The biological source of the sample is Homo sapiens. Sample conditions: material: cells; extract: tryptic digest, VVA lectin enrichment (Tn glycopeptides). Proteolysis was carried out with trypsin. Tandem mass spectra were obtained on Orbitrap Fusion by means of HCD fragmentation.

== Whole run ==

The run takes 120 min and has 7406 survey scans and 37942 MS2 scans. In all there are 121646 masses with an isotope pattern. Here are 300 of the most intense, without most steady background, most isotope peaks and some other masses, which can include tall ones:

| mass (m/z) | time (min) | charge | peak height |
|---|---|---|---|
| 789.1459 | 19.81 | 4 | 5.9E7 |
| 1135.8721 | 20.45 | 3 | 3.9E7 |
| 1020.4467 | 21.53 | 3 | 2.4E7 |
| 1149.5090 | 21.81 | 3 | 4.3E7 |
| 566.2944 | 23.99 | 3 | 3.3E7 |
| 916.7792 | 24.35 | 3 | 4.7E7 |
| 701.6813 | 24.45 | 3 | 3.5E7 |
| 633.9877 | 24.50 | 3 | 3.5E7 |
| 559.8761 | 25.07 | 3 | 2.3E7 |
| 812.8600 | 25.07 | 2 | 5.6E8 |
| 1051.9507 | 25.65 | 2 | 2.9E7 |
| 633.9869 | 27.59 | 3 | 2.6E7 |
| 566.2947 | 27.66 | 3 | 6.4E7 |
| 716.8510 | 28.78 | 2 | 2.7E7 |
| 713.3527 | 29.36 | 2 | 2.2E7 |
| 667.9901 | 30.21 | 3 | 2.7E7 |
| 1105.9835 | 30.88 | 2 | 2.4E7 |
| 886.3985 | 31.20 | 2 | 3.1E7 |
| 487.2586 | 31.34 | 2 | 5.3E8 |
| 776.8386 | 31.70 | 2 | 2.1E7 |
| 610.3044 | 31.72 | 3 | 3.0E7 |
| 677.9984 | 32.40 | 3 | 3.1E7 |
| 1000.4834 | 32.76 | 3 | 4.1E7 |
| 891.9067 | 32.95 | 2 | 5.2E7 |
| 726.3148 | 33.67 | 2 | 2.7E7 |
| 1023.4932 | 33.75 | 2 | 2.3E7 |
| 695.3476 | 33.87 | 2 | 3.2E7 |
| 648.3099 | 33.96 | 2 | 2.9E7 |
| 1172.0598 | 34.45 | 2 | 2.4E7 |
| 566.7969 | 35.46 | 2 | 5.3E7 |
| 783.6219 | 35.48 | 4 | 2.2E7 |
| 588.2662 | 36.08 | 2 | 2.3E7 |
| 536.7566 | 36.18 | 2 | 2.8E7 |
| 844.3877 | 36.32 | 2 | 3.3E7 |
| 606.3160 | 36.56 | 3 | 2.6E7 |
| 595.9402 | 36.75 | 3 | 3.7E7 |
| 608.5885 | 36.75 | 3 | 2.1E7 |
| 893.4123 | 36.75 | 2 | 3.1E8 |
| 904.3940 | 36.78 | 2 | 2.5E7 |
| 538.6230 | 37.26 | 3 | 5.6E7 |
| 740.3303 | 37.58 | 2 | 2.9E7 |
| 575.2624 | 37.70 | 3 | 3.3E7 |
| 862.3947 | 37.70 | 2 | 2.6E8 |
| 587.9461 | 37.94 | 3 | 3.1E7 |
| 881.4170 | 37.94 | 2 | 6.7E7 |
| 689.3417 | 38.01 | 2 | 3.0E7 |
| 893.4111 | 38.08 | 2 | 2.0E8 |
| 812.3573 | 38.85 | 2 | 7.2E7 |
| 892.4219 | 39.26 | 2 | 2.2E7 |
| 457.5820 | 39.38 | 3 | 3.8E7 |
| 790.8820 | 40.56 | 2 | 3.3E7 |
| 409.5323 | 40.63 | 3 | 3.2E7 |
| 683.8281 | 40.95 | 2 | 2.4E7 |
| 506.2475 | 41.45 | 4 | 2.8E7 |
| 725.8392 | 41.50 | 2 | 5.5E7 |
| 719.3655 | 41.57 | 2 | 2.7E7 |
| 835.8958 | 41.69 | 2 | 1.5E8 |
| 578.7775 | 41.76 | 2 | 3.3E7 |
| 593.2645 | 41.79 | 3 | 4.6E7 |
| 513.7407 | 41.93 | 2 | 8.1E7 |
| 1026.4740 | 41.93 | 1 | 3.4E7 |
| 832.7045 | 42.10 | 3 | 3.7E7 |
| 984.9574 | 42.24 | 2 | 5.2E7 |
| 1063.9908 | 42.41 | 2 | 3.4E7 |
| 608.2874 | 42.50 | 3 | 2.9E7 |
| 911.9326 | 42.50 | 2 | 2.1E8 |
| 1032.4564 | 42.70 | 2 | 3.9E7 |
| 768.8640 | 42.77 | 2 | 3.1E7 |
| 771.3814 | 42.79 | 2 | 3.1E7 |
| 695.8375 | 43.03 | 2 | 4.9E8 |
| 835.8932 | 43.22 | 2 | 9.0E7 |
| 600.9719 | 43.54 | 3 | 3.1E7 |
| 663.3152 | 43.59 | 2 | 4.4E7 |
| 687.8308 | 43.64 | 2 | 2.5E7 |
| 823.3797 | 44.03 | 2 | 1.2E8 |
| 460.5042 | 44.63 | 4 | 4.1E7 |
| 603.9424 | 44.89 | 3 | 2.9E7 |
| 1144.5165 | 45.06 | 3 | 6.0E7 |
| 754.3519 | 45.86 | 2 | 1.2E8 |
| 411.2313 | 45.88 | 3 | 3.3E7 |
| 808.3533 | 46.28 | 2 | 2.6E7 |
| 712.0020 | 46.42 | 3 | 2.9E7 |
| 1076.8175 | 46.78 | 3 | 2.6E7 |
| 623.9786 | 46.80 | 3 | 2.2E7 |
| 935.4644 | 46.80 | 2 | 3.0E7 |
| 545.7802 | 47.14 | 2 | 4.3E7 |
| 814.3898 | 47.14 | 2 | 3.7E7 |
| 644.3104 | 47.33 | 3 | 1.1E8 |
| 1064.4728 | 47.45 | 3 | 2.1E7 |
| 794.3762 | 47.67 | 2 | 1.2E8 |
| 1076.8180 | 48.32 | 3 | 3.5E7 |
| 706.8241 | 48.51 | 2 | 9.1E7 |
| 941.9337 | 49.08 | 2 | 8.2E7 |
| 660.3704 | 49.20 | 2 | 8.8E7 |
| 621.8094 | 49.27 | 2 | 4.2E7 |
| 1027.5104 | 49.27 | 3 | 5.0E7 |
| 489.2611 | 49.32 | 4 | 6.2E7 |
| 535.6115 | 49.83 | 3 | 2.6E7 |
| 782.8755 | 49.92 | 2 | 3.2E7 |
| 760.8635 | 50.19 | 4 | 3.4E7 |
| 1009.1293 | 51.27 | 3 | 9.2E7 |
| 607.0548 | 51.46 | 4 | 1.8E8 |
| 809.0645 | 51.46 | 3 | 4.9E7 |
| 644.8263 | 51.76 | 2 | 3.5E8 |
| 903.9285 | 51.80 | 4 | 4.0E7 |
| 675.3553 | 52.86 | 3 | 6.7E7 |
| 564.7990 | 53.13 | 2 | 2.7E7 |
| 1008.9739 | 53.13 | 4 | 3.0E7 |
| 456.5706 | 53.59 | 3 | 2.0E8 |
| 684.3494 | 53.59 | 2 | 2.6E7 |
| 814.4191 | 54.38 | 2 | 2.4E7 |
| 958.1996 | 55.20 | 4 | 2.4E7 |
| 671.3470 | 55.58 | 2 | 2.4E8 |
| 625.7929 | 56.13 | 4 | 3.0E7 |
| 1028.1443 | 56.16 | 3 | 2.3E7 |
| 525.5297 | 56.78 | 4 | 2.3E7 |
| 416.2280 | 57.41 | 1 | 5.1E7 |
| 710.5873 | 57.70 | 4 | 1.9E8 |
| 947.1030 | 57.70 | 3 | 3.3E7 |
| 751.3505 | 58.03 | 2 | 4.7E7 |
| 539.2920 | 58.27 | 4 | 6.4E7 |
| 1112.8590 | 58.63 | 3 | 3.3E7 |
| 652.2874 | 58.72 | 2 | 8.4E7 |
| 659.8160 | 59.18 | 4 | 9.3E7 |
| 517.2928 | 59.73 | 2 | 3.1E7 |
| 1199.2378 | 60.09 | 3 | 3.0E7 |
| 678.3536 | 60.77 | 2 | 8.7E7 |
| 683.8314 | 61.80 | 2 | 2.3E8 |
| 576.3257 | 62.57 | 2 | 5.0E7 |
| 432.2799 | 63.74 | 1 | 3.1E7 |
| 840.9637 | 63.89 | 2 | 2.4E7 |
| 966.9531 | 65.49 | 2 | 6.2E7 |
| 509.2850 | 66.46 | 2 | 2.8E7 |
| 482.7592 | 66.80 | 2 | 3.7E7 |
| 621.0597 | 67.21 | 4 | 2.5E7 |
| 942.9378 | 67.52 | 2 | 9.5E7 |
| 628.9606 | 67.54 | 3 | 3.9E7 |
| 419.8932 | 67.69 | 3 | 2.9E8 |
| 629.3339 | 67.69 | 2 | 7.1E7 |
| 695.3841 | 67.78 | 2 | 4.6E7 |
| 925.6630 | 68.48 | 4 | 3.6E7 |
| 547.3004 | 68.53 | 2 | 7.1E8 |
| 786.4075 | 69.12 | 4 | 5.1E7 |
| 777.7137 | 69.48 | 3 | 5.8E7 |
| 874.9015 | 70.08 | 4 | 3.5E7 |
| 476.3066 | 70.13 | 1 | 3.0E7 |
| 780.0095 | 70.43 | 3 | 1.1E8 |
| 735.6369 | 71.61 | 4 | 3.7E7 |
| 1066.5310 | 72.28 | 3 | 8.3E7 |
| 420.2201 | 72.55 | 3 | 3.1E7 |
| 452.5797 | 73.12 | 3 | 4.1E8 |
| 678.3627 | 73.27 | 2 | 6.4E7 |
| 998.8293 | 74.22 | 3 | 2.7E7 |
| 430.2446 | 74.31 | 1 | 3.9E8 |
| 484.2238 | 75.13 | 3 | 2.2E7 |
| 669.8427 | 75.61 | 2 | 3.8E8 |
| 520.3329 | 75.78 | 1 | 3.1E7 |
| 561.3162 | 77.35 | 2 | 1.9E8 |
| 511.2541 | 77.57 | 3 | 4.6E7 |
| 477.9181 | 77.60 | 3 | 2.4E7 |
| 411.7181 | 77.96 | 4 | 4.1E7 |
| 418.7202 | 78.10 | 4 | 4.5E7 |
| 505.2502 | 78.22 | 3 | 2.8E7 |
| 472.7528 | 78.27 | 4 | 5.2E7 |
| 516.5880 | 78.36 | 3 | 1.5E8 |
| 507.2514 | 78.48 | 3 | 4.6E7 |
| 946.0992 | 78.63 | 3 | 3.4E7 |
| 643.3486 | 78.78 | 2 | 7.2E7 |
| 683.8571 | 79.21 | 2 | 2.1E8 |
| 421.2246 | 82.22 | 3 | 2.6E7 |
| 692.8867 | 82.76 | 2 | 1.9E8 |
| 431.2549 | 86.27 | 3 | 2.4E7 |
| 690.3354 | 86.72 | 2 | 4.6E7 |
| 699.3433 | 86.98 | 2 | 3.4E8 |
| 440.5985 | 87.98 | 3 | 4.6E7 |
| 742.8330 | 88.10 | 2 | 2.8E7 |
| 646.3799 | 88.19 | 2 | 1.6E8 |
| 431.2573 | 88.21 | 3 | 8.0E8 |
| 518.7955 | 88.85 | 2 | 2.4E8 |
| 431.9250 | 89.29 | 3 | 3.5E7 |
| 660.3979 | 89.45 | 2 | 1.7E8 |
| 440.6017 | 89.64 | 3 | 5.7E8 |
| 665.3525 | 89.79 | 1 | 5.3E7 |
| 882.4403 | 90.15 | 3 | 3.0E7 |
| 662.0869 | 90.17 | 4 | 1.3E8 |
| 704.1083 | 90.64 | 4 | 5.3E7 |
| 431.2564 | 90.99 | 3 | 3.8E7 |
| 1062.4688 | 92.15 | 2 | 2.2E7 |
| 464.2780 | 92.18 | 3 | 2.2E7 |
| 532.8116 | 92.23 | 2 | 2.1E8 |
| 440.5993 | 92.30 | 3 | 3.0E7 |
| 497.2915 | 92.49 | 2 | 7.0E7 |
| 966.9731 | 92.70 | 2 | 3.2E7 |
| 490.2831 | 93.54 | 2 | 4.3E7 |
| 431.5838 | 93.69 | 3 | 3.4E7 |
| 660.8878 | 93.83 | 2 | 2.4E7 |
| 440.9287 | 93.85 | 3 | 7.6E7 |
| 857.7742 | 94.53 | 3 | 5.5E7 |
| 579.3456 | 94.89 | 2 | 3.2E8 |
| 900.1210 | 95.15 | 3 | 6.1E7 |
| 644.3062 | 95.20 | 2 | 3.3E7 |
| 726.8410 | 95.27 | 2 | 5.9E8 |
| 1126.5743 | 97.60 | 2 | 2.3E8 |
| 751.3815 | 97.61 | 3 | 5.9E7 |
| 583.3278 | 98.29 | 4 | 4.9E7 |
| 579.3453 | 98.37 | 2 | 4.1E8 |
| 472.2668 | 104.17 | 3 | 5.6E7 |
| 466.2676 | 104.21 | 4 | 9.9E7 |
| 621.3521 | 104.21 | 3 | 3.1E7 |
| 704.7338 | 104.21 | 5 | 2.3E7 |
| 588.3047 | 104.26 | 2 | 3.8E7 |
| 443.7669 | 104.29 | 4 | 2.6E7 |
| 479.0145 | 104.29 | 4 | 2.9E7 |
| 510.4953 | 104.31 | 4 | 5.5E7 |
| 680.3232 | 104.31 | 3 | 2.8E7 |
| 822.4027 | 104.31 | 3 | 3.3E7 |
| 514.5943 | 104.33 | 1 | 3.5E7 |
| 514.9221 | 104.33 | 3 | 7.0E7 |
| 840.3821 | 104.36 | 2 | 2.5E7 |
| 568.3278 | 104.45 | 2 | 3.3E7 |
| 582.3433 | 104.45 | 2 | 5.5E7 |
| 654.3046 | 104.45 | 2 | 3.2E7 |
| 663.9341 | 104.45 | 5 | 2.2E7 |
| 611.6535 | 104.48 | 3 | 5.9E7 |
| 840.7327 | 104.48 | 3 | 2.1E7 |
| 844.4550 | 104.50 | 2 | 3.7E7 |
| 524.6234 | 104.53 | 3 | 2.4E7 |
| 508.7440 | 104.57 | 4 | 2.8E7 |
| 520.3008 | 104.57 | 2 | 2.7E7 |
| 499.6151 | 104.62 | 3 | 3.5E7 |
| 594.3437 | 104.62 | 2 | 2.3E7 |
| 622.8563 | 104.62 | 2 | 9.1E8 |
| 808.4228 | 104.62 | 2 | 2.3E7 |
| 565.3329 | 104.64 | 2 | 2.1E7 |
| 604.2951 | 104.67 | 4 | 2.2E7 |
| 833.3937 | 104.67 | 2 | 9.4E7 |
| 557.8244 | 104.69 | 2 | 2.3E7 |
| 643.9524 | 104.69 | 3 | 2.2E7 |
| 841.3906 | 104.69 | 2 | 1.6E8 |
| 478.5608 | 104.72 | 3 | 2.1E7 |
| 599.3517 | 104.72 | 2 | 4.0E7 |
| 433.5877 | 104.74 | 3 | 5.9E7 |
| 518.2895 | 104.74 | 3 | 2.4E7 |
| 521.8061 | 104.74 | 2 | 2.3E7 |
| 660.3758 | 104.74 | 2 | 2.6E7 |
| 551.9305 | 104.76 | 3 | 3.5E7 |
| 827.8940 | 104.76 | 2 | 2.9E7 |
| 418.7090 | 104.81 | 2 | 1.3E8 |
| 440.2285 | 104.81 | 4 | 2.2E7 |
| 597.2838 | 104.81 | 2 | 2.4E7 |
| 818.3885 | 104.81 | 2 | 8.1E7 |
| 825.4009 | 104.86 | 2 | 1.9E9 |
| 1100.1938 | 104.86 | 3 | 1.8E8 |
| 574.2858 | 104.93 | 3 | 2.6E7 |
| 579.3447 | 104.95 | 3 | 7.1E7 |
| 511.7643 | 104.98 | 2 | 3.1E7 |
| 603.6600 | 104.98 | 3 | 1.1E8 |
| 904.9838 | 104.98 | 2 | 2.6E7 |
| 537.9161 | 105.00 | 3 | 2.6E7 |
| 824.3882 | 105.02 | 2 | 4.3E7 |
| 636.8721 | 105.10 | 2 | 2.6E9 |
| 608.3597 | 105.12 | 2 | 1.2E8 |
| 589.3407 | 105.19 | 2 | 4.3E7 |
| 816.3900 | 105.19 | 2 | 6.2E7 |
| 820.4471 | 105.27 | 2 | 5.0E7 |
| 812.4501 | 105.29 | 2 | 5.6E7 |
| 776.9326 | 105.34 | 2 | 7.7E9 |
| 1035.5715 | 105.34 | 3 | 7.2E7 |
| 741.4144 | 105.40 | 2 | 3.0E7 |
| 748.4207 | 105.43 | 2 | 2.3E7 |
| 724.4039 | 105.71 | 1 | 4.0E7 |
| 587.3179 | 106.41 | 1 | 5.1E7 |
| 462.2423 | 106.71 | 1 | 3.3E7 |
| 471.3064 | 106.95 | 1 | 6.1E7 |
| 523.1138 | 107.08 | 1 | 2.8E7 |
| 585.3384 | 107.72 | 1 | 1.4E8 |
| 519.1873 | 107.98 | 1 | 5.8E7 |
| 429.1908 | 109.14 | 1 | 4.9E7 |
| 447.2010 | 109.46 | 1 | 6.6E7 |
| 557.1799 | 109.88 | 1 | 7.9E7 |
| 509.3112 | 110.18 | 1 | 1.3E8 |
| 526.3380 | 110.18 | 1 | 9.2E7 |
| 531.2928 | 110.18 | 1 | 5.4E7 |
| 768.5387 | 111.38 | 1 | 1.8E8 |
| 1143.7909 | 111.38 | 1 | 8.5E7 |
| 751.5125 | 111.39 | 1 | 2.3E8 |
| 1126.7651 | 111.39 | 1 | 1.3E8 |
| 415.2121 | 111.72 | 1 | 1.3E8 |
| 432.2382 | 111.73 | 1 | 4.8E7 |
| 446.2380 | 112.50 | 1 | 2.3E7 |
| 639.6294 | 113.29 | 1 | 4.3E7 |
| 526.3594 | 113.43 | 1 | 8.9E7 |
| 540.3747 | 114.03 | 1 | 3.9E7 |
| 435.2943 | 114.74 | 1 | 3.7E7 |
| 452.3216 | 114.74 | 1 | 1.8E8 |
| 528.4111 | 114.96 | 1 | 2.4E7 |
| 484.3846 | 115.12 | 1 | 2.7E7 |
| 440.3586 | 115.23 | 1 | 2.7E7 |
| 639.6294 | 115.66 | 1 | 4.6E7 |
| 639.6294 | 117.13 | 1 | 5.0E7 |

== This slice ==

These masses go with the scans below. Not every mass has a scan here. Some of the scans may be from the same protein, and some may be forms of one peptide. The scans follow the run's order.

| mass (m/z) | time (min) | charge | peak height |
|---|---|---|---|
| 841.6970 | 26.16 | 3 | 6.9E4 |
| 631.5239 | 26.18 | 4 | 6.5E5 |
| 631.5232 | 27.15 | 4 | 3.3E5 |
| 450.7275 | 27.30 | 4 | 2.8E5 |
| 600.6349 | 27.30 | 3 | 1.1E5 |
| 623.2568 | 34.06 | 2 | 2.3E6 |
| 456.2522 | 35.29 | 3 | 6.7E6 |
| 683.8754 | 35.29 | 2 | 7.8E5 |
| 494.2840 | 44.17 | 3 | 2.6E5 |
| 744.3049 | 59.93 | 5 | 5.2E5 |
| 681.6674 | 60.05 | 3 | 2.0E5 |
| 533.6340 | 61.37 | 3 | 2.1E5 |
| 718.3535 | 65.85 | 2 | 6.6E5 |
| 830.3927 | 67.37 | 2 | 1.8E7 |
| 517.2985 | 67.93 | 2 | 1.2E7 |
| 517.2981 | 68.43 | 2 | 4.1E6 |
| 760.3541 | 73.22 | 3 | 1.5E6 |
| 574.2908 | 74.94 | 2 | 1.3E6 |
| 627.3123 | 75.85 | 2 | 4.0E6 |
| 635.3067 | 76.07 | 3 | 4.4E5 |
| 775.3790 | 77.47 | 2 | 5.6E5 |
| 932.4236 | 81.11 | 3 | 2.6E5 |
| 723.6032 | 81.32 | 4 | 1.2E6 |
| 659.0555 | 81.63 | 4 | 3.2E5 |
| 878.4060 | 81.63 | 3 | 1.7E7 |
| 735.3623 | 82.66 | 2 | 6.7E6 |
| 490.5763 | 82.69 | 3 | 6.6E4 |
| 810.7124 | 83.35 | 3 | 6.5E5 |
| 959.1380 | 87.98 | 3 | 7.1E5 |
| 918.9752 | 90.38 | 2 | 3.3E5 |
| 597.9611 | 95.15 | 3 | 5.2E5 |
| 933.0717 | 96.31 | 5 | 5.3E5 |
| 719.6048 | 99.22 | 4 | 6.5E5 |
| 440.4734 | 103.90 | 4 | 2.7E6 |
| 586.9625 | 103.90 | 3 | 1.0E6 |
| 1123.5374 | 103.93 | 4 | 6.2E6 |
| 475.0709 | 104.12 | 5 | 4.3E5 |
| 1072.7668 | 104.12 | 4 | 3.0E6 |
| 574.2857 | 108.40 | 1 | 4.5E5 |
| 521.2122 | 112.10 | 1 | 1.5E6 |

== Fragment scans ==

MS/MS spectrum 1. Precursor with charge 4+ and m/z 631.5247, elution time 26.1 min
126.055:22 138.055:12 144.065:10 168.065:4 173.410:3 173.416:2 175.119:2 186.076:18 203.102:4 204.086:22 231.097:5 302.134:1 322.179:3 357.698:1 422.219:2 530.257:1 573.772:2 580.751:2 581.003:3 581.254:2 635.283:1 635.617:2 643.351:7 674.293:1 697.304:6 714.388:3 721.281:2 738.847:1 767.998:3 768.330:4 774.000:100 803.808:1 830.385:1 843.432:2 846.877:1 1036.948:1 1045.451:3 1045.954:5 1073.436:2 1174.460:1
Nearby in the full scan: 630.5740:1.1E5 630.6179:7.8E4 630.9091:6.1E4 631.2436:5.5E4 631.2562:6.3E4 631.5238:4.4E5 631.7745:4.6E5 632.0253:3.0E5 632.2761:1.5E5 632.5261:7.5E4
Top candidate: TEADEDRGQGDSSEEAPKQDR with O-linked sugar of composition HexNAc1 (+203.079 Da) (unlocalised)
Assignment confidence: 0.90
Assignments: HexNAc fragment at 138.055; HexNAc fragment at 144.065; HexNAc-2H2O at 168.065; y1 at 175.119; HexNAc-H2O at 186.076; a2 at 203.102; HexNAc at 204.086; b2 at 231.097; b3 at 302.134; y5++ at 322.179; y6++ at 357.698; y7++ at 422.219; y9++ at 530.257; y10++ at 573.772; Y0++++ at 580.751; Y0++++ isotope at 581.003; Y0++++ 2nd isotope at 581.254; y17+++ at 635.283; y17+++ isotope at 635.617; y5 at 643.351; y19+++ at 697.304; y6 at 714.388; Y0+++ at 774.000; b15++ at 803.808; y15++ at 830.385; y7 at 843.432; y19-NH3++ at 1036.948; y19++ at 1045.451; y19++ isotope at 1045.954; b20++ at 1073.436; b11 at 1174.460

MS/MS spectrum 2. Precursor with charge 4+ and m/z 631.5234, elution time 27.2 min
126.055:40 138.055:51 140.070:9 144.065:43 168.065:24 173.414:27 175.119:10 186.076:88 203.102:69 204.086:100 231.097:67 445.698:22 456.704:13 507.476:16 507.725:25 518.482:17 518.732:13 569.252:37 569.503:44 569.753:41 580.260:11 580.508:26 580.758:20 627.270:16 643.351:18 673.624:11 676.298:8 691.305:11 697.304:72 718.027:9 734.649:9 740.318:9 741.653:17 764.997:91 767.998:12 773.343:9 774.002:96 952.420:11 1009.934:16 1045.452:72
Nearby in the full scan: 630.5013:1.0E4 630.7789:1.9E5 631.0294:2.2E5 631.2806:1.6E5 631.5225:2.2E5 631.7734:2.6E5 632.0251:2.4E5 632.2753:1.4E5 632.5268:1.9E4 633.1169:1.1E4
Top candidate: no reliable match

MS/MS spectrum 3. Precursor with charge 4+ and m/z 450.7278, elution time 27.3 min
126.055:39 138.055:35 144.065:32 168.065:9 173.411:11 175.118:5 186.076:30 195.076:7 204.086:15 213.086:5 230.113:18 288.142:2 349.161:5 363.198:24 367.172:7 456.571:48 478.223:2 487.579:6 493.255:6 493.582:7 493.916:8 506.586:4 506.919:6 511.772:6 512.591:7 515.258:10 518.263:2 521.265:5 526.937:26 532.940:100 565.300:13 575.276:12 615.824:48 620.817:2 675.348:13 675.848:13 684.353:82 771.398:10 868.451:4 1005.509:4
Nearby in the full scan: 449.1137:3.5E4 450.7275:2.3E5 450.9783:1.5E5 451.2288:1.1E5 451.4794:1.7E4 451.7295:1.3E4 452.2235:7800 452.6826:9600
Top candidate: TQHTTTRPVPDTSR with O-linked sugar of composition HexNAc1 (+203.079 Da); the site is not settled
Assignment confidence: 0.90
Assignments: HexNAc fragment at 138.055; HexNAc fragment at 144.065; HexNAc-2H2O at 168.065; y1 at 175.118; HexNAc-H2O at 186.076; HexNAc at 204.086; b2-NH3 at 213.086; b2 at 230.113; y5++ at 288.142; b3-H2O at 349.161; y3 at 363.198; b3 at 367.172; y12+++ at 456.571; y4 at 478.223; b9++ at 511.772; Y0+++ at 532.940; y10++ at 565.300; y5 at 575.276; y11++ at 615.824; y12-H2O++ at 675.348; y12-H2O++ isotope at 675.848; y12++ at 684.353; y7 at 771.398; b9-NH3 at 1005.509

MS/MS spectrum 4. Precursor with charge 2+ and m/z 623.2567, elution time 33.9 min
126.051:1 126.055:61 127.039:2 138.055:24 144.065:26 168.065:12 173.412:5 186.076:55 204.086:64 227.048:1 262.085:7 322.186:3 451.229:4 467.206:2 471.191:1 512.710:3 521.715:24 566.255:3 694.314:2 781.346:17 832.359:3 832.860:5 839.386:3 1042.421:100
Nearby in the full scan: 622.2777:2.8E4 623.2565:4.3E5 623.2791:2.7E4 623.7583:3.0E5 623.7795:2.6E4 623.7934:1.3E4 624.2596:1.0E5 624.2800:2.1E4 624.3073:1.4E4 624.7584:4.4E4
Top candidate: TC[Carbamidomethyl]SQDEFR + O-linked sugar of composition HexNAc1 (+203.079 Da) (site open)
Assignment confidence: 0.90
Assignments: HexNAc fragment at 138.055; HexNAc fragment at 144.065; HexNAc-2H2O at 168.065; HexNAc-H2O at 186.076; HexNAc at 204.086; b2 at 262.085; y2 at 322.186; y3 at 451.229; y7++ at 471.191; Y0++ at 521.715; y4 at 566.255; y5 at 694.314; y6 at 781.346; Y0 at 1042.421

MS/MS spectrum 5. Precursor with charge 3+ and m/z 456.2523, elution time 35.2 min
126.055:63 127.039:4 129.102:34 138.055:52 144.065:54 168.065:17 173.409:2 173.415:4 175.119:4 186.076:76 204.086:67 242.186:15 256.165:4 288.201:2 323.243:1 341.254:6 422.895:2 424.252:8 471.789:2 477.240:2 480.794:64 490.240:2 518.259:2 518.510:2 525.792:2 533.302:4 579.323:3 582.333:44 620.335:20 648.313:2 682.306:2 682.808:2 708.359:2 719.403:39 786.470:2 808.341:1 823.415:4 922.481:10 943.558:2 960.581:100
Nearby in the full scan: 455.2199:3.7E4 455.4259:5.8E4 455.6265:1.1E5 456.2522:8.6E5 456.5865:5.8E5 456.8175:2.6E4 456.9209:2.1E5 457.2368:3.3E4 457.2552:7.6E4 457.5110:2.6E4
Top candidate: LKVSSTAVR with O-linked sugar of composition HexNAc2 (+406.159 Da) (unlocalised)
Assignment confidence: 0.90
Assignments: HexNAc fragment at 138.055; HexNAc fragment at 144.065; HexNAc-2H2O at 168.065; y1 at 175.119; HexNAc-H2O at 186.076; HexNAc at 204.086; b2 at 242.186; b3-H2O at 323.243; b3 at 341.254; y8++ at 424.252; Y0++ at 480.794; y5 at 533.302; Y1++ at 582.333; y6 at 620.335; y7 at 719.403; b8 at 786.470; Y0 at 960.581

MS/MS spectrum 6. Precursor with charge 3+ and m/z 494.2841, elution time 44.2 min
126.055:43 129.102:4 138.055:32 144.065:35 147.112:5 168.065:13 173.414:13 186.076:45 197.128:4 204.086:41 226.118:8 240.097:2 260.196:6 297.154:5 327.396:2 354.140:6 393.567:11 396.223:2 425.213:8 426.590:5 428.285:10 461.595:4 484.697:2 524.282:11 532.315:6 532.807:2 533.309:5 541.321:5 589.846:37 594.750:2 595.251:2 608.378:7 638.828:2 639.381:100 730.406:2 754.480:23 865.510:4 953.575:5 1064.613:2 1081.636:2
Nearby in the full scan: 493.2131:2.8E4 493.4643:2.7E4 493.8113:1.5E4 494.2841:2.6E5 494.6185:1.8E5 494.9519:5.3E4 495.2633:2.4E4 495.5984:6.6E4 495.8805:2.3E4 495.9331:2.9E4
Top candidate: VPQAQPT[Glycan:O-HexNAc1]KPALK
Assignment confidence: 0.90
Assignments: y1-H2O at 129.102; HexNAc fragment at 138.055; HexNAc fragment at 144.065; y1 at 147.112; HexNAc-2H2O at 168.065; HexNAc-H2O at 186.076; b2 at 197.128; HexNAc at 204.086; internal-PQ at 226.118; y2 at 260.196; internal-PQA at 297.154; y11+++ at 393.567; b4 at 396.223; internal-PQAQ at 425.213; Y0+++ at 426.590; y4 at 428.285; b5 at 524.282; y10-H2O++ at 532.315; y10-NH3++ at 532.807; y10++ at 541.321; y11++ at 589.846; internal-PTKPAL at 608.378; Y0++ at 639.381; y7 at 754.480; y8-NH3 at 865.510; y9 at 953.575; y10-NH3 at 1064.613; y10 at 1081.636

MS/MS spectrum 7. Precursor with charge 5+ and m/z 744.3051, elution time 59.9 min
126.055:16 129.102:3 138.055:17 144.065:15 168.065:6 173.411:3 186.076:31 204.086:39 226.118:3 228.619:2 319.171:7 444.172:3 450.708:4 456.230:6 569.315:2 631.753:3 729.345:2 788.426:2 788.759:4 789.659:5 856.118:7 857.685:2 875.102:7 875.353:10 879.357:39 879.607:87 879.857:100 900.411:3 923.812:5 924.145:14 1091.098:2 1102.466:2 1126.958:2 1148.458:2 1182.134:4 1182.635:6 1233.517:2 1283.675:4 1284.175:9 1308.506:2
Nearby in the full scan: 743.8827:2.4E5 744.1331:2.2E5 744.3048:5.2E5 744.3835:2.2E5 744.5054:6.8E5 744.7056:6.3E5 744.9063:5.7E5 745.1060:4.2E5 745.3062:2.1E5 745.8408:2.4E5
Top candidate: no peptide assigned

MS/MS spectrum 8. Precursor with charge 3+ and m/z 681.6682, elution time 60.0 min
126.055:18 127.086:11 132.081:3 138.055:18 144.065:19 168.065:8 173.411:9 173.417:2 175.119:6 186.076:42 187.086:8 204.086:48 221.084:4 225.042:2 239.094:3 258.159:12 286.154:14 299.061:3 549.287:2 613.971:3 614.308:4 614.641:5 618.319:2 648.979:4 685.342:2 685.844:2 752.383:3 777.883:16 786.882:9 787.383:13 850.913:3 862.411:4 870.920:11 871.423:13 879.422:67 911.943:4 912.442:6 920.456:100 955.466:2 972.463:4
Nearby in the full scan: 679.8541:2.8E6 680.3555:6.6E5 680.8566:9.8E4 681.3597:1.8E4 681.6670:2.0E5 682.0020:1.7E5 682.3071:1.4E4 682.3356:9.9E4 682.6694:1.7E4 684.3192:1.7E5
Top candidate: VWGQGQSPRPENSLER + O-linked sugar of composition HexNAc1 (+203.079 Da) (site open)
Assignment confidence: 0.90
Assignments: HexNAc fragment at 138.055; HexNAc fragment at 144.065; HexNAc-2H2O at 168.065; y1 at 175.119; HexNAc-H2O at 186.076; HexNAc at 204.086; a2 at 258.159; b2 at 286.154; y9++ at 549.287; Y0+++ at 613.971; Y0+++ isotope at 614.308; Y0+++ 2nd isotope at 614.641; y5 at 618.319; y12++ at 685.342; y12++ isotope at 685.844; y14++ at 777.883; y15-NH3++ at 862.411; y15++ at 870.920; y15++ isotope at 871.423; Y0++ at 920.456

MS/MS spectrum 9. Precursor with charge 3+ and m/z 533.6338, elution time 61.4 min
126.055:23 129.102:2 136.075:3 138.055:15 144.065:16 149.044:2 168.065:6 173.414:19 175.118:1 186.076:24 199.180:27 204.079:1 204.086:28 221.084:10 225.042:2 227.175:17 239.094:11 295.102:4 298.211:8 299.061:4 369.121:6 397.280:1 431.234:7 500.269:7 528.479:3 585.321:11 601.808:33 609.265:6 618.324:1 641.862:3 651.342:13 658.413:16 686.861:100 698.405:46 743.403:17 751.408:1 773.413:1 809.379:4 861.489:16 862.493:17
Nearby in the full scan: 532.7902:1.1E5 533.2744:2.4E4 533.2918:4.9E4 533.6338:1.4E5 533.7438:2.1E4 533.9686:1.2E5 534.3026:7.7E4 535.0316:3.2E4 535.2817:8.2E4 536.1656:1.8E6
Top candidate: ILAVPVRT[Glycan:O-HexNAc1]DAQGR
Assignment confidence: 0.90
Assignments: HexNAc fragment at 138.055; HexNAc fragment at 144.065; HexNAc-2H2O at 168.065; y1 at 175.118; HexNAc-H2O at 186.076; a2 at 199.180; HexNAc at 204.086; b2 at 227.175; b3 at 298.211; b4 at 397.280; y4 at 431.234; y9++ at 500.269; y11++ at 585.321; y12++ at 641.862; Y0++ at 698.405

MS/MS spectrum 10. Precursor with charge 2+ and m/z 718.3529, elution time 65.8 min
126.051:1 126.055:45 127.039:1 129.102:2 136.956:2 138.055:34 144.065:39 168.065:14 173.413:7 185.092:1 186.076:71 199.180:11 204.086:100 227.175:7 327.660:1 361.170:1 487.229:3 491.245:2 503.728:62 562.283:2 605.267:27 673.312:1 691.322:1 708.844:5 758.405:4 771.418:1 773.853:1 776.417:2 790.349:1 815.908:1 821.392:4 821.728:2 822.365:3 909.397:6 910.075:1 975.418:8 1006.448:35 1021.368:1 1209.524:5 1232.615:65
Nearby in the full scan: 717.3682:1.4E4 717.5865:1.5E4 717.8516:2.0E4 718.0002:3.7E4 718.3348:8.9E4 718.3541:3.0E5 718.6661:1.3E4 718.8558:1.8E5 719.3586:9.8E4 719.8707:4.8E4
Top candidate: LLPSMEATGGEK with O-linked sugar of composition HexNAc1 (+203.079 Da) (unlocalised)
Assignment confidence: 0.90
Assignments: y1-H2O at 129.102; HexNAc fragment at 138.055; HexNAc fragment at 144.065; HexNAc-2H2O at 168.065; internal-PS at 185.092; HexNAc-H2O at 186.076; a2 at 199.180; HexNAc at 204.086; b2 at 227.175; y5 at 491.245; y10++ at 503.728; y6 at 562.283; y7-H2O at 673.312; y7 at 691.322; y8 at 822.365; y9 at 909.397; y10 at 1006.448; Y0 at 1232.615

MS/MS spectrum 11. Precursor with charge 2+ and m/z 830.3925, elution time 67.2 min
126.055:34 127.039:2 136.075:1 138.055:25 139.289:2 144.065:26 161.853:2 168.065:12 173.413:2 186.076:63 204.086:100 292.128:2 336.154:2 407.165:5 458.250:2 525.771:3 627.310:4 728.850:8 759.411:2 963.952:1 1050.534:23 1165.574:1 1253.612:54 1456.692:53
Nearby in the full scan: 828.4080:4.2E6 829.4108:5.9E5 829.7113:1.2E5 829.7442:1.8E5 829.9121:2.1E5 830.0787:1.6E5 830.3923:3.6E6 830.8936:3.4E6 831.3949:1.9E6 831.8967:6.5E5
Top candidate: unassigned

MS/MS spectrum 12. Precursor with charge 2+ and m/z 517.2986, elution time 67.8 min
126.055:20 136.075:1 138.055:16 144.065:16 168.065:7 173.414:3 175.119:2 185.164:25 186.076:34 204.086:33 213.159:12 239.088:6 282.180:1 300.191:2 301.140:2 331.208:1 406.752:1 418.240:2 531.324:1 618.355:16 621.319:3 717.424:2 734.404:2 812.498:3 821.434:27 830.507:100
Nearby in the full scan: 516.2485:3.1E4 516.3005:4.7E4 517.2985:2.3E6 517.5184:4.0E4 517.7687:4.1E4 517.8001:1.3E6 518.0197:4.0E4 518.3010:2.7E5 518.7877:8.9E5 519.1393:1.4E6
Top candidate: LVSISVGR plus O-linked sugar of composition HexNAc1 (+203.079 Da), site not determined
Assignment confidence: 0.90
Assignments: HexNAc fragment at 138.055; HexNAc fragment at 144.065; HexNAc-2H2O at 168.065; y1 at 175.119; a2 at 185.164; HexNAc-H2O at 186.076; HexNAc at 204.086; b2 at 213.159; b3-H2O at 282.180; b3 at 300.191; y3 at 331.208; y4 at 418.240; y5 at 531.324; y6 at 618.355; y7 at 717.424; Y0 at 830.507

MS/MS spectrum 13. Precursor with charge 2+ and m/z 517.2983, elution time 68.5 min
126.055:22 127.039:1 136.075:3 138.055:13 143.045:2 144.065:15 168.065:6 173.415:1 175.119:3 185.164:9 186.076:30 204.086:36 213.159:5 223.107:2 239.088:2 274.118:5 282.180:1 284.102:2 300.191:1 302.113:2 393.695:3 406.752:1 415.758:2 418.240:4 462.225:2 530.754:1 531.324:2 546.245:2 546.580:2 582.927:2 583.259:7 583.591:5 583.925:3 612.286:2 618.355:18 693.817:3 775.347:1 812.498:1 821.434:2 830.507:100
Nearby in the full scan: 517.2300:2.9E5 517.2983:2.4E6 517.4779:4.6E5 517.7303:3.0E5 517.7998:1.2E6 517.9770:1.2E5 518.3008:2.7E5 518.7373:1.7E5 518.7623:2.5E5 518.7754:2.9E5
Top candidate: LVSISVGR with O-linked sugar of composition HexNAc1 (+203.079 Da); the site is not settled
Assignment confidence: 0.90
Assignments: HexNAc fragment at 138.055; HexNAc fragment at 144.065; HexNAc-2H2O at 168.065; y1 at 175.119; a2 at 185.164; HexNAc-H2O at 186.076; HexNAc at 204.086; b2 at 213.159; b3-H2O at 282.180; b3 at 300.191; Y0++ at 415.758; y4 at 418.240; y5 at 531.324; y6 at 618.355; Y0 at 830.507

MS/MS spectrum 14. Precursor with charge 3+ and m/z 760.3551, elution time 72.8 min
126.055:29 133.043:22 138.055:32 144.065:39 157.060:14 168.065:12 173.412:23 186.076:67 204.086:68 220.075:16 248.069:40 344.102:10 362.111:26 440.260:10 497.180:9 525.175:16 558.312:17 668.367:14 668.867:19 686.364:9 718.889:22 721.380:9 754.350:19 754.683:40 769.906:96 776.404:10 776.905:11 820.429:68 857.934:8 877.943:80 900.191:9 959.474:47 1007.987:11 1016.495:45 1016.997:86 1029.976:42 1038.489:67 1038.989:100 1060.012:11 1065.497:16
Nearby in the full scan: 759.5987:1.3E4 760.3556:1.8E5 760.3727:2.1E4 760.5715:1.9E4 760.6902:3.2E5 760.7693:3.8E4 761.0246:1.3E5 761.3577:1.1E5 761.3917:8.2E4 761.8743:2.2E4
Top candidate: no peptide assigned

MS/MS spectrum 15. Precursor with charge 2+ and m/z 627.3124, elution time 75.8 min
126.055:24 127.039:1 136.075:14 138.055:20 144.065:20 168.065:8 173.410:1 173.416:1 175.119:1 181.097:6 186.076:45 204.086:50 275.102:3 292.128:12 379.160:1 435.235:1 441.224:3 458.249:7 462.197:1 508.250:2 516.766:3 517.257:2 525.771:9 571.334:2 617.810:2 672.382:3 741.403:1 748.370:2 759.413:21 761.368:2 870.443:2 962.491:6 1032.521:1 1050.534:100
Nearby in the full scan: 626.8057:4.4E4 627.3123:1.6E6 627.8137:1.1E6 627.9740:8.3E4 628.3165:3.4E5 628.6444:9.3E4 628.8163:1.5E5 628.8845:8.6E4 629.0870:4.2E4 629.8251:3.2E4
Top candidate: YQSTLPWR + O-linked sugar of composition HexNAc1 (+203.079 Da) (site open)
Assignment confidence: 0.90
Assignments: imm(Y) at 136.075; HexNAc fragment at 138.055; HexNAc fragment at 144.065; HexNAc-2H2O at 168.065; y1 at 175.119; HexNAc-H2O at 186.076; HexNAc at 204.086; b2-NH3 at 275.102; b2 at 292.128; b3 at 379.160; y7-H2O++ at 435.235; y3-NH3 at 441.224; y3 at 458.249; b4-H2O at 462.197; Y0++ at 525.771; y4 at 571.334; y5 at 672.382; y6-H2O at 741.403; y6 at 759.413; y7-NH3 at 870.443; Y0 at 1050.534

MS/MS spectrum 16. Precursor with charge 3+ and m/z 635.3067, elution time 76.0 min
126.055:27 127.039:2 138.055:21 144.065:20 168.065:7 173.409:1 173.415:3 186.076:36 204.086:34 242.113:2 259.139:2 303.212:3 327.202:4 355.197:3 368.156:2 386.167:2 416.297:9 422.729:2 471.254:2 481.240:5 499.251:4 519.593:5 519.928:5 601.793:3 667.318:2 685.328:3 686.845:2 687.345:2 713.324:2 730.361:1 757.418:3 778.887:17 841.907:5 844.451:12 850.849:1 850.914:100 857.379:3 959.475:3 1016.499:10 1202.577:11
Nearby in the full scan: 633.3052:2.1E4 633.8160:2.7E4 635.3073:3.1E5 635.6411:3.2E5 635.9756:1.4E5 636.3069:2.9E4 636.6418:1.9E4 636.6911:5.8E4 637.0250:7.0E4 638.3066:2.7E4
Top candidate: GSPSGIWGDSPEDIRK with O-linked sugar of composition HexNAc1 (+203.079 Da); the site is not settled
Assignment confidence: 0.90
Assignments: HexNAc fragment at 138.055; HexNAc fragment at 144.065; HexNAc-2H2O at 168.065; HexNAc-H2O at 186.076; HexNAc at 204.086; b3 at 242.113; y2 at 303.212; internal-PSGI at 355.197; b5-H2O at 368.156; b5 at 386.167; y3 at 416.297; y7++ at 422.729; a6 at 471.254; b6-H2O at 481.240; b6 at 499.251; y14+++ at 519.593; y14+++ isotope at 519.928; y10++ at 601.793; b7-H2O at 667.318; b7 at 685.328; y12++ at 686.845; y12++ isotope at 687.345; y13++ at 730.361; y6 at 757.418; y14++ at 778.887; y7 at 844.451; Y0++ at 850.914; b9 at 857.379; y8 at 959.475; y9 at 1016.499; y10 at 1202.577

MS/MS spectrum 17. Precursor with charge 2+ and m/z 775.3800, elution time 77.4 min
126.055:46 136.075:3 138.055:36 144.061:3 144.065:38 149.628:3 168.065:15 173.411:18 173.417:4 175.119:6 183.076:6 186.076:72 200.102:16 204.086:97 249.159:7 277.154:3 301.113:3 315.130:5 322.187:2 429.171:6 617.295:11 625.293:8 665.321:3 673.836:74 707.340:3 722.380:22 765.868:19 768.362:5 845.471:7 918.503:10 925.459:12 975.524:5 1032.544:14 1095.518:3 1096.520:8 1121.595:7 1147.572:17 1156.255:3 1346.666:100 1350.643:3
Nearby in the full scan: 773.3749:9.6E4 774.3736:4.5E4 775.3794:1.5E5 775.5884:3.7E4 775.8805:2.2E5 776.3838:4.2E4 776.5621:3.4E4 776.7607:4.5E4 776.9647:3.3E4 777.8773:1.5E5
Top candidate: AQDGGPVGT[Glycan:O-HexNAc1]ELFR
Assignment confidence: 0.90
Assignments: HexNAc fragment at 138.055; HexNAc fragment at 144.065; HexNAc-2H2O at 168.065; y1 at 175.119; b2-NH3 at 183.076; HexNAc-H2O at 186.076; b2 at 200.102; HexNAc at 204.086; internal-QDG at 301.113; b3 at 315.130; y2 at 322.187; b5 at 429.171; b7 at 625.293; Y0++ at 673.836; y6 at 722.380; y8 at 918.503; y9 at 975.524; y10 at 1032.544; y11 at 1147.572; Y0 at 1346.666

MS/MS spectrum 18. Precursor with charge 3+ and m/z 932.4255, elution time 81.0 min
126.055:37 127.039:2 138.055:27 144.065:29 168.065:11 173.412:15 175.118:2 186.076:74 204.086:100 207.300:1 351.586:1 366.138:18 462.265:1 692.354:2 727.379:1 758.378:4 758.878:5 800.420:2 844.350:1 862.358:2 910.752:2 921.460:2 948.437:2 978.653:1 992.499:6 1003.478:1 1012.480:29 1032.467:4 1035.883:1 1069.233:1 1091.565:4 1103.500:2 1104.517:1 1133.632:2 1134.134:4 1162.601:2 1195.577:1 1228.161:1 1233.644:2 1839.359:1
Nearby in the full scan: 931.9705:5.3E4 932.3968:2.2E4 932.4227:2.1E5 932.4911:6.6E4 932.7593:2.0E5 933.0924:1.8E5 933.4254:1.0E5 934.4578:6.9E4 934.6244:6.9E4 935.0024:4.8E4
Top candidate: SC[Carbamidomethyl]LTEAEAAVATQETSTVR and O-linked sugar of composition HexNAc3Hex1 (+771.291 Da), position not fixed by the fragments
Assignment confidence: 0.90
Assignments: HexNAc fragment at 138.055; HexNAc fragment at 144.065; HexNAc-2H2O at 168.065; y1 at 175.118; HexNAc-H2O at 186.076; HexNAc at 204.086; HexHexNAc at 366.138; y4 at 462.265; y6 at 692.354; b8-H2O at 844.350; b8 at 862.358; y8 at 921.460; y9 at 992.499; Y0++ at 1012.480; b10 at 1032.467; y10 at 1091.565; b11 at 1103.500; y11 at 1162.601; y12 at 1233.644

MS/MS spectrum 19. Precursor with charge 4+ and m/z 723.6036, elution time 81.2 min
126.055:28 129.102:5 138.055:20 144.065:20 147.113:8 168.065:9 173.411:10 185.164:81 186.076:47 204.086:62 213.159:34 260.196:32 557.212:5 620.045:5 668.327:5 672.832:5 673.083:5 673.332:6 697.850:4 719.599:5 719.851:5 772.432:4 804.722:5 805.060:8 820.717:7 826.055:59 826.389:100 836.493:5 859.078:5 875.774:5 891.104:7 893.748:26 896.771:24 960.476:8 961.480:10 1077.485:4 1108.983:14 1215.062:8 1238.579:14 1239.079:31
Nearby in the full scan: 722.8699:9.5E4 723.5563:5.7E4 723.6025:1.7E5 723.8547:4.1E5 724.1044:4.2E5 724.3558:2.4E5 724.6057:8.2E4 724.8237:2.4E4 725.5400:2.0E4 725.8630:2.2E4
Top candidate: none found

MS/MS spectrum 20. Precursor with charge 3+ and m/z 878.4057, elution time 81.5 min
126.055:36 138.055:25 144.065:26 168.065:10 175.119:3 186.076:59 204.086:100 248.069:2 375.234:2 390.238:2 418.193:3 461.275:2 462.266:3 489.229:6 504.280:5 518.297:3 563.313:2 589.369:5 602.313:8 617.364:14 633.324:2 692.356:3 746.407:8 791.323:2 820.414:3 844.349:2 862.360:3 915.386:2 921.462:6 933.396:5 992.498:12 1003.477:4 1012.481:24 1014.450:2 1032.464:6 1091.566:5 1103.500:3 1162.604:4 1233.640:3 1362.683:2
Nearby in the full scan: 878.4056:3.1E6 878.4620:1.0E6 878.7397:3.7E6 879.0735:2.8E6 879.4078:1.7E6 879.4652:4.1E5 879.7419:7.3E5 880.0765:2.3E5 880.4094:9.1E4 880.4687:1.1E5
Top candidate: SC[Carbamidomethyl]LTEAEAAVATQETSTVR with O-linked sugar of composition HexNAc3 (+609.238 Da) (unlocalised)
Assignment confidence: 0.90
Assignments: HexNAc fragment at 138.055; HexNAc fragment at 144.065; HexNAc-2H2O at 168.065; y1 at 175.119; HexNAc-H2O at 186.076; HexNAc at 204.086; b2 at 248.069; y3 at 375.234; y4 at 462.266; y5 at 563.313; y6 at 692.356; b7 at 791.323; y7 at 820.414; b8-H2O at 844.349; b8 at 862.360; b9-H2O at 915.386; y8 at 921.462; b9 at 933.396; y9 at 992.498; Y0++ at 1012.481; b10-H2O at 1014.450; b10 at 1032.464; y10 at 1091.566; b11 at 1103.500; y11 at 1162.604; y12 at 1233.640; y13 at 1362.683

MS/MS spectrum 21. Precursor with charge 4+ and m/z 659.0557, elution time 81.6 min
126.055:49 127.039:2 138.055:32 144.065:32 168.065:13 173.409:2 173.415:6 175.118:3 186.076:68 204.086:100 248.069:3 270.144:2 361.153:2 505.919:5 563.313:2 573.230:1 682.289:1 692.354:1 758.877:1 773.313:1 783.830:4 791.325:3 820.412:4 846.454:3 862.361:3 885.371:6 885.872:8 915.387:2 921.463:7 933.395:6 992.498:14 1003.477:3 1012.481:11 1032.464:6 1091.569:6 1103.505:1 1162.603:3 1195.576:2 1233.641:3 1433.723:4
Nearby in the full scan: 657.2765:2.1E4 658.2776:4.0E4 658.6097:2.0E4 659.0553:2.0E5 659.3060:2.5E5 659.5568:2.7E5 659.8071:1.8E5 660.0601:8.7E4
Top candidate: SC[Carbamidomethyl]LTEAEAAVATQETSTVR and O-linked sugar of composition HexNAc3 (+609.238 Da), position not fixed by the fragments
Assignment confidence: 0.90
Assignments: HexNAc fragment at 138.055; HexNAc fragment at 144.065; HexNAc-2H2O at 168.065; y1 at 175.118; HexNAc-H2O at 186.076; HexNAc at 204.086; b2 at 248.069; b3 at 361.153; y5 at 563.313; b5-H2O at 573.230; y6 at 692.354; b7-H2O at 773.313; b7 at 791.325; y7 at 820.412; b8 at 862.361; b9-H2O at 915.387; y8 at 921.463; b9 at 933.395; y9 at 992.498; Y0++ at 1012.481; b10 at 1032.464; y10 at 1091.569; b11 at 1103.505; y11 at 1162.603; y12 at 1233.641; y14 at 1433.723

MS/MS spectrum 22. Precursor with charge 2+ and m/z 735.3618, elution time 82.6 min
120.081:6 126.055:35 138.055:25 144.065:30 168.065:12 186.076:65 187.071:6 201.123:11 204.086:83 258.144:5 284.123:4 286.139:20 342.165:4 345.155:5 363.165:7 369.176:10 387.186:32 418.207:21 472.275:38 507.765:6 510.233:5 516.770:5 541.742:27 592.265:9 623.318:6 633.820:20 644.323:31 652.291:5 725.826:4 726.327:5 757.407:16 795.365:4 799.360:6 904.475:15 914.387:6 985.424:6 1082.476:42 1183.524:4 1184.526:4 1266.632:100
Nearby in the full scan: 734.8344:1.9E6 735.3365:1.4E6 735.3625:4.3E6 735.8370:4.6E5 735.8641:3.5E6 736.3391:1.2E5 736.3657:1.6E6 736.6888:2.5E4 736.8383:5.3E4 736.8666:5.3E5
Top candidate: FS[Glycan:O-HexNAc1]QFLGDPVEK
Assignment confidence: 0.90
Assignments: imm(F) at 120.081; HexNAc fragment at 138.055; HexNAc fragment at 144.065; HexNAc-2H2O at 168.065; HexNAc-H2O at 186.076; HexNAc at 204.086; y2-H2O at 258.144; internal-LGD at 286.139; b3-H2O at 345.155; b3 at 363.165; internal-GDPV at 369.176; y4 at 472.275; y9-H2O++ at 507.765; b4 at 510.233; y9++ at 516.770; b5 at 623.318; Y0++ at 633.820; y6 at 644.323; y7 at 757.407; b7 at 795.365; y8 at 904.475; Y0 at 1266.632

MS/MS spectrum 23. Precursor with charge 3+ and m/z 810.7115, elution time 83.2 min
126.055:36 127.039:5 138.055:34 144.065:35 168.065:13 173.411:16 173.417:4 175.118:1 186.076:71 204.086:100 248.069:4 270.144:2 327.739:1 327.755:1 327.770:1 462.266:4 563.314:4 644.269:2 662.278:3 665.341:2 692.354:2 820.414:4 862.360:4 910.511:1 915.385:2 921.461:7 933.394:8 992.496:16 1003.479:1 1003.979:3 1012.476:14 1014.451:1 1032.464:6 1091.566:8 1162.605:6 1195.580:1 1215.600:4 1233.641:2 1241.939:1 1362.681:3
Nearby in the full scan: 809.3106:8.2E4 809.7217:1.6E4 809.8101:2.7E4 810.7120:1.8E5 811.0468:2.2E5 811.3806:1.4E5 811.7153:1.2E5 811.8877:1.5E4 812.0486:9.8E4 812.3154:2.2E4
Top candidate: SC[Carbamidomethyl]LTEAEAAVATQETSTVR with O-linked sugar of composition HexNAc2 (+406.159 Da) (unlocalised)
Assignment confidence: 0.90
Assignments: HexNAc fragment at 138.055; HexNAc fragment at 144.065; HexNAc-2H2O at 168.065; y1 at 175.118; HexNAc-H2O at 186.076; HexNAc at 204.086; b2 at 248.069; y4 at 462.266; y5 at 563.314; b6-H2O at 644.269; b6 at 662.278; y6 at 692.354; y7 at 820.414; b8 at 862.360; b9-H2O at 915.385; y8 at 921.461; b9 at 933.394; y9 at 992.496; Y0++ at 1012.476; b10-H2O at 1014.451; b10 at 1032.464; y10 at 1091.566; y11 at 1162.605; y12 at 1233.641; y13 at 1362.681

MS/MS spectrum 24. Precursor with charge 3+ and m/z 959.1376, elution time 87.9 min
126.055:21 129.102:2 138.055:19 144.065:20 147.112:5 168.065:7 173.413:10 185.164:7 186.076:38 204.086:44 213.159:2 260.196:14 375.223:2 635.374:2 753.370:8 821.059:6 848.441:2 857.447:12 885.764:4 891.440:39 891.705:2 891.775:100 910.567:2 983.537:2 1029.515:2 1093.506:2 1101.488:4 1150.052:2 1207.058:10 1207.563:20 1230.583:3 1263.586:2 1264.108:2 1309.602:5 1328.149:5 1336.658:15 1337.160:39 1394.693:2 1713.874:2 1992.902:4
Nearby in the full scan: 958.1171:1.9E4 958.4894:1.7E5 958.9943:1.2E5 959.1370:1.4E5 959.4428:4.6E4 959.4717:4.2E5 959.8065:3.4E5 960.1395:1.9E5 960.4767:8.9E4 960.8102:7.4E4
Top candidate: not identified

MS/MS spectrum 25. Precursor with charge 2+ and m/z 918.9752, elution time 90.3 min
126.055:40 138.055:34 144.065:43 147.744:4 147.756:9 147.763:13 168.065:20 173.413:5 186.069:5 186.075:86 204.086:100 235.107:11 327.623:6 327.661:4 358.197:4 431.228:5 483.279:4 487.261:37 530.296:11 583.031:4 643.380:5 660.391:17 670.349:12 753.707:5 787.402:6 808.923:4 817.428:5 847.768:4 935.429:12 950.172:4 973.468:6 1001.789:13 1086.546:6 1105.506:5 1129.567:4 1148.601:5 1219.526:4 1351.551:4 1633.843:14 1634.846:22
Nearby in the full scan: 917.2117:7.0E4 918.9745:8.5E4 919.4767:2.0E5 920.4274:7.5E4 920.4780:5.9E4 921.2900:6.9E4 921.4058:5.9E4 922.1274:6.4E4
Top candidate: not identified

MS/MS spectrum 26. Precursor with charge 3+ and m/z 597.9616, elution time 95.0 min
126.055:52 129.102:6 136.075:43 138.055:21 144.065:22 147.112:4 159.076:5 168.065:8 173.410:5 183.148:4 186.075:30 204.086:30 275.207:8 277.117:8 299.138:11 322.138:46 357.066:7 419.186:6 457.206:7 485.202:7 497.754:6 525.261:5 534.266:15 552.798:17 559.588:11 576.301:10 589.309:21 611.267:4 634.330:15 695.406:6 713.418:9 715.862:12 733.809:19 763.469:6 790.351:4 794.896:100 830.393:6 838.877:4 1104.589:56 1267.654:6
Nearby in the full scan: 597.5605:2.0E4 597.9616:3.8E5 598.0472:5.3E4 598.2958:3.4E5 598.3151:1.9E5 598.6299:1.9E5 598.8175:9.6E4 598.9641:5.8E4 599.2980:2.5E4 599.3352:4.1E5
Top candidate: S[Glycan:O-HexNAc1]AYYPEDLFIDKK
Assignment confidence: 0.90
Assignments: y1-H2O at 129.102; imm(Y) at 136.075; HexNAc fragment at 138.055; HexNAc fragment at 144.065; y1 at 147.112; b2 at 159.076; HexNAc-2H2O at 168.065; HexNAc-H2O at 186.075; HexNAc at 204.086; y2 at 275.207; b3 at 322.138; a4 at 457.206; b4 at 485.202; y9++ at 552.798; y10++ at 634.330; y11++ at 715.862; y6 at 763.469; Y0++ at 794.896; y9 at 1104.589; y10 at 1267.654

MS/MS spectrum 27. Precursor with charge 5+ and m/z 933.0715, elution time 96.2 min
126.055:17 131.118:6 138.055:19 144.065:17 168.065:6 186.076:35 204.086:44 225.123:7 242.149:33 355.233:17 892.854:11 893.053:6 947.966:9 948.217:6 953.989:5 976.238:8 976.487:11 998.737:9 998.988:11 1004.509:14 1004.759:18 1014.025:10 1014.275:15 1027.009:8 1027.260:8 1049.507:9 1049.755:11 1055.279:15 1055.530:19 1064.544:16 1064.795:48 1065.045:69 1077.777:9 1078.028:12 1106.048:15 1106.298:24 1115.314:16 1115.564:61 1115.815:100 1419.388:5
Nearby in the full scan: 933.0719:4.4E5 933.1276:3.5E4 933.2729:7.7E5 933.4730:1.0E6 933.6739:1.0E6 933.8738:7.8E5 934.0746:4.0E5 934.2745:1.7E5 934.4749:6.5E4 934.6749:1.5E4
Top candidate: unidentified

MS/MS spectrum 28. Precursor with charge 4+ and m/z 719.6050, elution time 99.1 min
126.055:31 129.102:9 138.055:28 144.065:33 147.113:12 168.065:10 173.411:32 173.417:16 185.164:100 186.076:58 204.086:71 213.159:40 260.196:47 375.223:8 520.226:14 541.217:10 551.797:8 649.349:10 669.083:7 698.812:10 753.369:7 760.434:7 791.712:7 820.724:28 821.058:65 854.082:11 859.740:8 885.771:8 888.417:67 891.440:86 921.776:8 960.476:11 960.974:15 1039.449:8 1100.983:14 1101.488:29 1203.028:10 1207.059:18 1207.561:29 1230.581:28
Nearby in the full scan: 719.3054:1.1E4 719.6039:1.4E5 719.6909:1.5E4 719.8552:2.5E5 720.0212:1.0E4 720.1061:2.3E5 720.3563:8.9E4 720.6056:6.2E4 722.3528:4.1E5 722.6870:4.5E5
Top candidate: none found

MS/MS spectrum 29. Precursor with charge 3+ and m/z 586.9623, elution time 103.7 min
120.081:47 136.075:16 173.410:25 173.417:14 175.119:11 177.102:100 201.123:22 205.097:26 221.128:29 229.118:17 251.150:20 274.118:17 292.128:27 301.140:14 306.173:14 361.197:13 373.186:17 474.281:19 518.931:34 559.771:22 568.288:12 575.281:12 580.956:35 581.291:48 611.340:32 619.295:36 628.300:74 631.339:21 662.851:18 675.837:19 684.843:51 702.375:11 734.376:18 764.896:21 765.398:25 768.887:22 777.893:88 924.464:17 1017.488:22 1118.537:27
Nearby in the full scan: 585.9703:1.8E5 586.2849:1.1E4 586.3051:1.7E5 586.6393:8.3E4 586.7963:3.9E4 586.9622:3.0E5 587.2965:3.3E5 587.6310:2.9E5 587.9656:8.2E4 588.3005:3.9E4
Top candidate: GFSVLHTYQDHLWR
Assignment confidence: 0.99
Assignments: imm(F) at 120.081; imm(Y) at 136.075; y1 at 175.119; a2 at 177.102; b2 at 205.097; internal-LH at 251.150; b3-H2O at 274.118; b3 at 292.128; y4++ at 306.173; y2 at 361.197; b4-H2O at 373.186; y3 at 474.281; y12+++ at 518.931; y8++ at 559.771; precursor-H2O+++ at 580.956; precursor-H2O+++ isotope at 581.291; y4 at 611.340; y9-H2O++ at 619.295; y9++ at 628.300; y10-H2O++ at 675.837; y10++ at 684.843; y11++ at 734.376; y12-H2O++ at 768.887; y12++ at 777.893; y7 at 1017.488; y8 at 1118.537

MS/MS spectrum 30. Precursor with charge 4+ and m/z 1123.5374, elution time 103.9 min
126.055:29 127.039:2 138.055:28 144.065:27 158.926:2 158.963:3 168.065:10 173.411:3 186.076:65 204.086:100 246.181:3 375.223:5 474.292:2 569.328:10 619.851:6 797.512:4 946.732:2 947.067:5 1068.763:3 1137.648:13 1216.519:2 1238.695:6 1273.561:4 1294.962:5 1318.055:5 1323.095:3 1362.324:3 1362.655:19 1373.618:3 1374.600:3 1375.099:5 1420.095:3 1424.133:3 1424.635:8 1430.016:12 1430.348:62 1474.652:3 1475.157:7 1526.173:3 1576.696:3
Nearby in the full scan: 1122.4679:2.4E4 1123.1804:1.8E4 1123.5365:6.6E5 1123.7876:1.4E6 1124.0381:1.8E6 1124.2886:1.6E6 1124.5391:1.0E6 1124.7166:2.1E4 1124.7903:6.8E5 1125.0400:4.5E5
Top candidate: unknown

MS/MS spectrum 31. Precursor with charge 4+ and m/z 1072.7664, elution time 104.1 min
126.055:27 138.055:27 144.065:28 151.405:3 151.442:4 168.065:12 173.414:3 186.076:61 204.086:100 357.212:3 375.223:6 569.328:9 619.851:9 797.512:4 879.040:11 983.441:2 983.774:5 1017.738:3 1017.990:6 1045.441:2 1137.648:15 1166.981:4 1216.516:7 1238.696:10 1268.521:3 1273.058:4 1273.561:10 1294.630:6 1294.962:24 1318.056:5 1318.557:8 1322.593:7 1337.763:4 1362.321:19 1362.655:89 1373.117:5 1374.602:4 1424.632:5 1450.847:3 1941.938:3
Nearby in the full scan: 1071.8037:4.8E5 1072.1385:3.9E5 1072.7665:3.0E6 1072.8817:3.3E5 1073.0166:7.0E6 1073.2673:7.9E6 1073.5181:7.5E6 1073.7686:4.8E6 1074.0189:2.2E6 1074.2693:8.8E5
Top candidate: no peptide assigned

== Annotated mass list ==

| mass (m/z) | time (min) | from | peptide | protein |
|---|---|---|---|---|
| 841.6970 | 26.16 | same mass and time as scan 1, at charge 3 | TEADEDRGQGDSSEEAPKQDR, carrying O-linked sugar of composition HexNAc1 (+203.079 Da) at an undetermined site | SUSD5 |
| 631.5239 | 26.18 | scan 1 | TEADEDRGQGDSSEEAPKQDR and O-linked sugar of composition HexNAc1 (+203.079 Da), position not fixed by the fragments | SUSD5 |
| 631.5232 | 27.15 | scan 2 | unknown | - |
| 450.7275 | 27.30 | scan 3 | TQHTTTRPVPDTSR and O-linked sugar of composition HexNAc1 (+203.079 Da), position not fixed by the fragments | LDLR |
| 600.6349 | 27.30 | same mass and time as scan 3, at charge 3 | TQHTTTRPVPDTSR, carrying O-linked sugar of composition HexNAc1 (+203.079 Da) at an undetermined site | LDLR |
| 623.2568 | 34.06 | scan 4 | TC[Carbamidomethyl]SQDEFR and O-linked sugar of composition HexNAc1 (+203.079 Da), position not fixed by the fragments | LDLR |
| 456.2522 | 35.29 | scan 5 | LKVSSTAVR with O-linked sugar of composition HexNAc2 (+406.159 Da); the site is not settled | LDLR |
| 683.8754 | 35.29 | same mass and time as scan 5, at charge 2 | LKVSSTAVR with O-linked sugar of composition HexNAc2 (+406.159 Da); the site is not settled | LDLR |
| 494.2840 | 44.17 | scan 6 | VPQAQPT[Glycan:O-HexNAc1]KPALK | STAU1 |
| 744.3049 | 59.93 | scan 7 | unknown | - |
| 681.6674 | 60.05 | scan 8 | VWGQGQSPRPENSLER with O-linked sugar of composition HexNAc1 (+203.079 Da) (unlocalised) | CX3CL1 |
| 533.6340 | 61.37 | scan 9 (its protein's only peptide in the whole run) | ILAVPVRT[Glycan:O-HexNAc1]DAQGR | ADAMTS2 (rests on one peptide) |
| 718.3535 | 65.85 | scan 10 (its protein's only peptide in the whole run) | LLPSMEATGGEK with O-linked sugar of composition HexNAc1 (+203.079 Da); the site is not settled | TNFRSF21 (rests on one peptide) |
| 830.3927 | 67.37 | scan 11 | unknown | - |
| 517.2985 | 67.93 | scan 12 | LVSISVGR plus O-linked sugar of composition HexNAc1 (+203.079 Da), site not determined | SUSD5 |
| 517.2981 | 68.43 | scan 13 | LVSISVGR and O-linked sugar of composition HexNAc1 (+203.079 Da), position not fixed by the fragments | SUSD5 |
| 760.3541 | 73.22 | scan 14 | unknown | - |
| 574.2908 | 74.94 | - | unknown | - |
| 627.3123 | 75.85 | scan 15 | YQSTLPWR with O-linked sugar of composition HexNAc1 (+203.079 Da) (unlocalised) | SUSD5 |
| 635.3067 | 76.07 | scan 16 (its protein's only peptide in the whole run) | GSPSGIWGDSPEDIRK and O-linked sugar of composition HexNAc1 (+203.079 Da), position not fixed by the fragments | KIAA0319 (rests on one peptide) |
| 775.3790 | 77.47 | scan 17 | AQDGGPVGT[Glycan:O-HexNAc1]ELFR | CX3CL1 |
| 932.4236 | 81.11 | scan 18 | SC[Carbamidomethyl]LTEAEAAVATQETSTVR, carrying O-linked sugar of composition HexNAc3Hex1 (+771.291 Da) at an undetermined site | LDLR |
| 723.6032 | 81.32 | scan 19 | unknown | - |
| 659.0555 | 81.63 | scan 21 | SC[Carbamidomethyl]LTEAEAAVATQETSTVR and O-linked sugar of composition HexNAc3 (+609.238 Da), position not fixed by the fragments | LDLR |
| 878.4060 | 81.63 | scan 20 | SC[Carbamidomethyl]LTEAEAAVATQETSTVR with O-linked sugar of composition HexNAc3 (+609.238 Da) (unlocalised) | LDLR |
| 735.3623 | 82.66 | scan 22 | FS[Glycan:O-HexNAc1]QFLGDPVEK | EFCAB14 |
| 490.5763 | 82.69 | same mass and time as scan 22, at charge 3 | FS[Glycan:O-HexNAc1]QFLGDPVEK | EFCAB14 |
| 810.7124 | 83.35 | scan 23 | SC[Carbamidomethyl]LTEAEAAVATQETSTVR plus O-linked sugar of composition HexNAc2 (+406.159 Da), site not determined | LDLR |
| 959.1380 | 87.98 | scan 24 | unknown | - |
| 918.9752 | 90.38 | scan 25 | unknown | - |
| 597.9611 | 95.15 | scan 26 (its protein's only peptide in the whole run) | S[Glycan:O-HexNAc1]AYYPEDLFIDKK | GPC3 (rests on one peptide) |
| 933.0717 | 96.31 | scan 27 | unknown | - |
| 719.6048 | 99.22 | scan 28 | unknown | - |
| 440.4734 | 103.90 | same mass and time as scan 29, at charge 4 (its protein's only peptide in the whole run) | GFSVLHTYQDHLWR | EIF2D (rests on one peptide) |
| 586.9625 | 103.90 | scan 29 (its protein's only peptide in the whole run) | GFSVLHTYQDHLWR | EIF2D (rests on one peptide) |
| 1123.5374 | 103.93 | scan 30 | unknown | - |
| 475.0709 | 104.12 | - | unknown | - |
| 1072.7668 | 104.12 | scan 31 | unknown | - |
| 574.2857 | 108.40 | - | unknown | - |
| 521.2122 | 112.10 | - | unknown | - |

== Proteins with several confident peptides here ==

- Scans 1, 12, 13 and 15: 3 peptides of Sushi domain-containing protein 5 (SUSD5, O60279). These scans cover residues 229-257 and 468-475 of its 629 residues.
- Scans 3, 4, 5, 18, 20, 21 and 23: 4 peptides of Low-density lipoprotein receptor (LDLR, P01130). These scans cover residues 108-115 and 710-751 of its 860 residues.
- Scans 8 and 17: 2 peptides of Fractalkine (CX3CL1, P78423). These scans cover residues 175-187 and 247-262 of its 397 residues.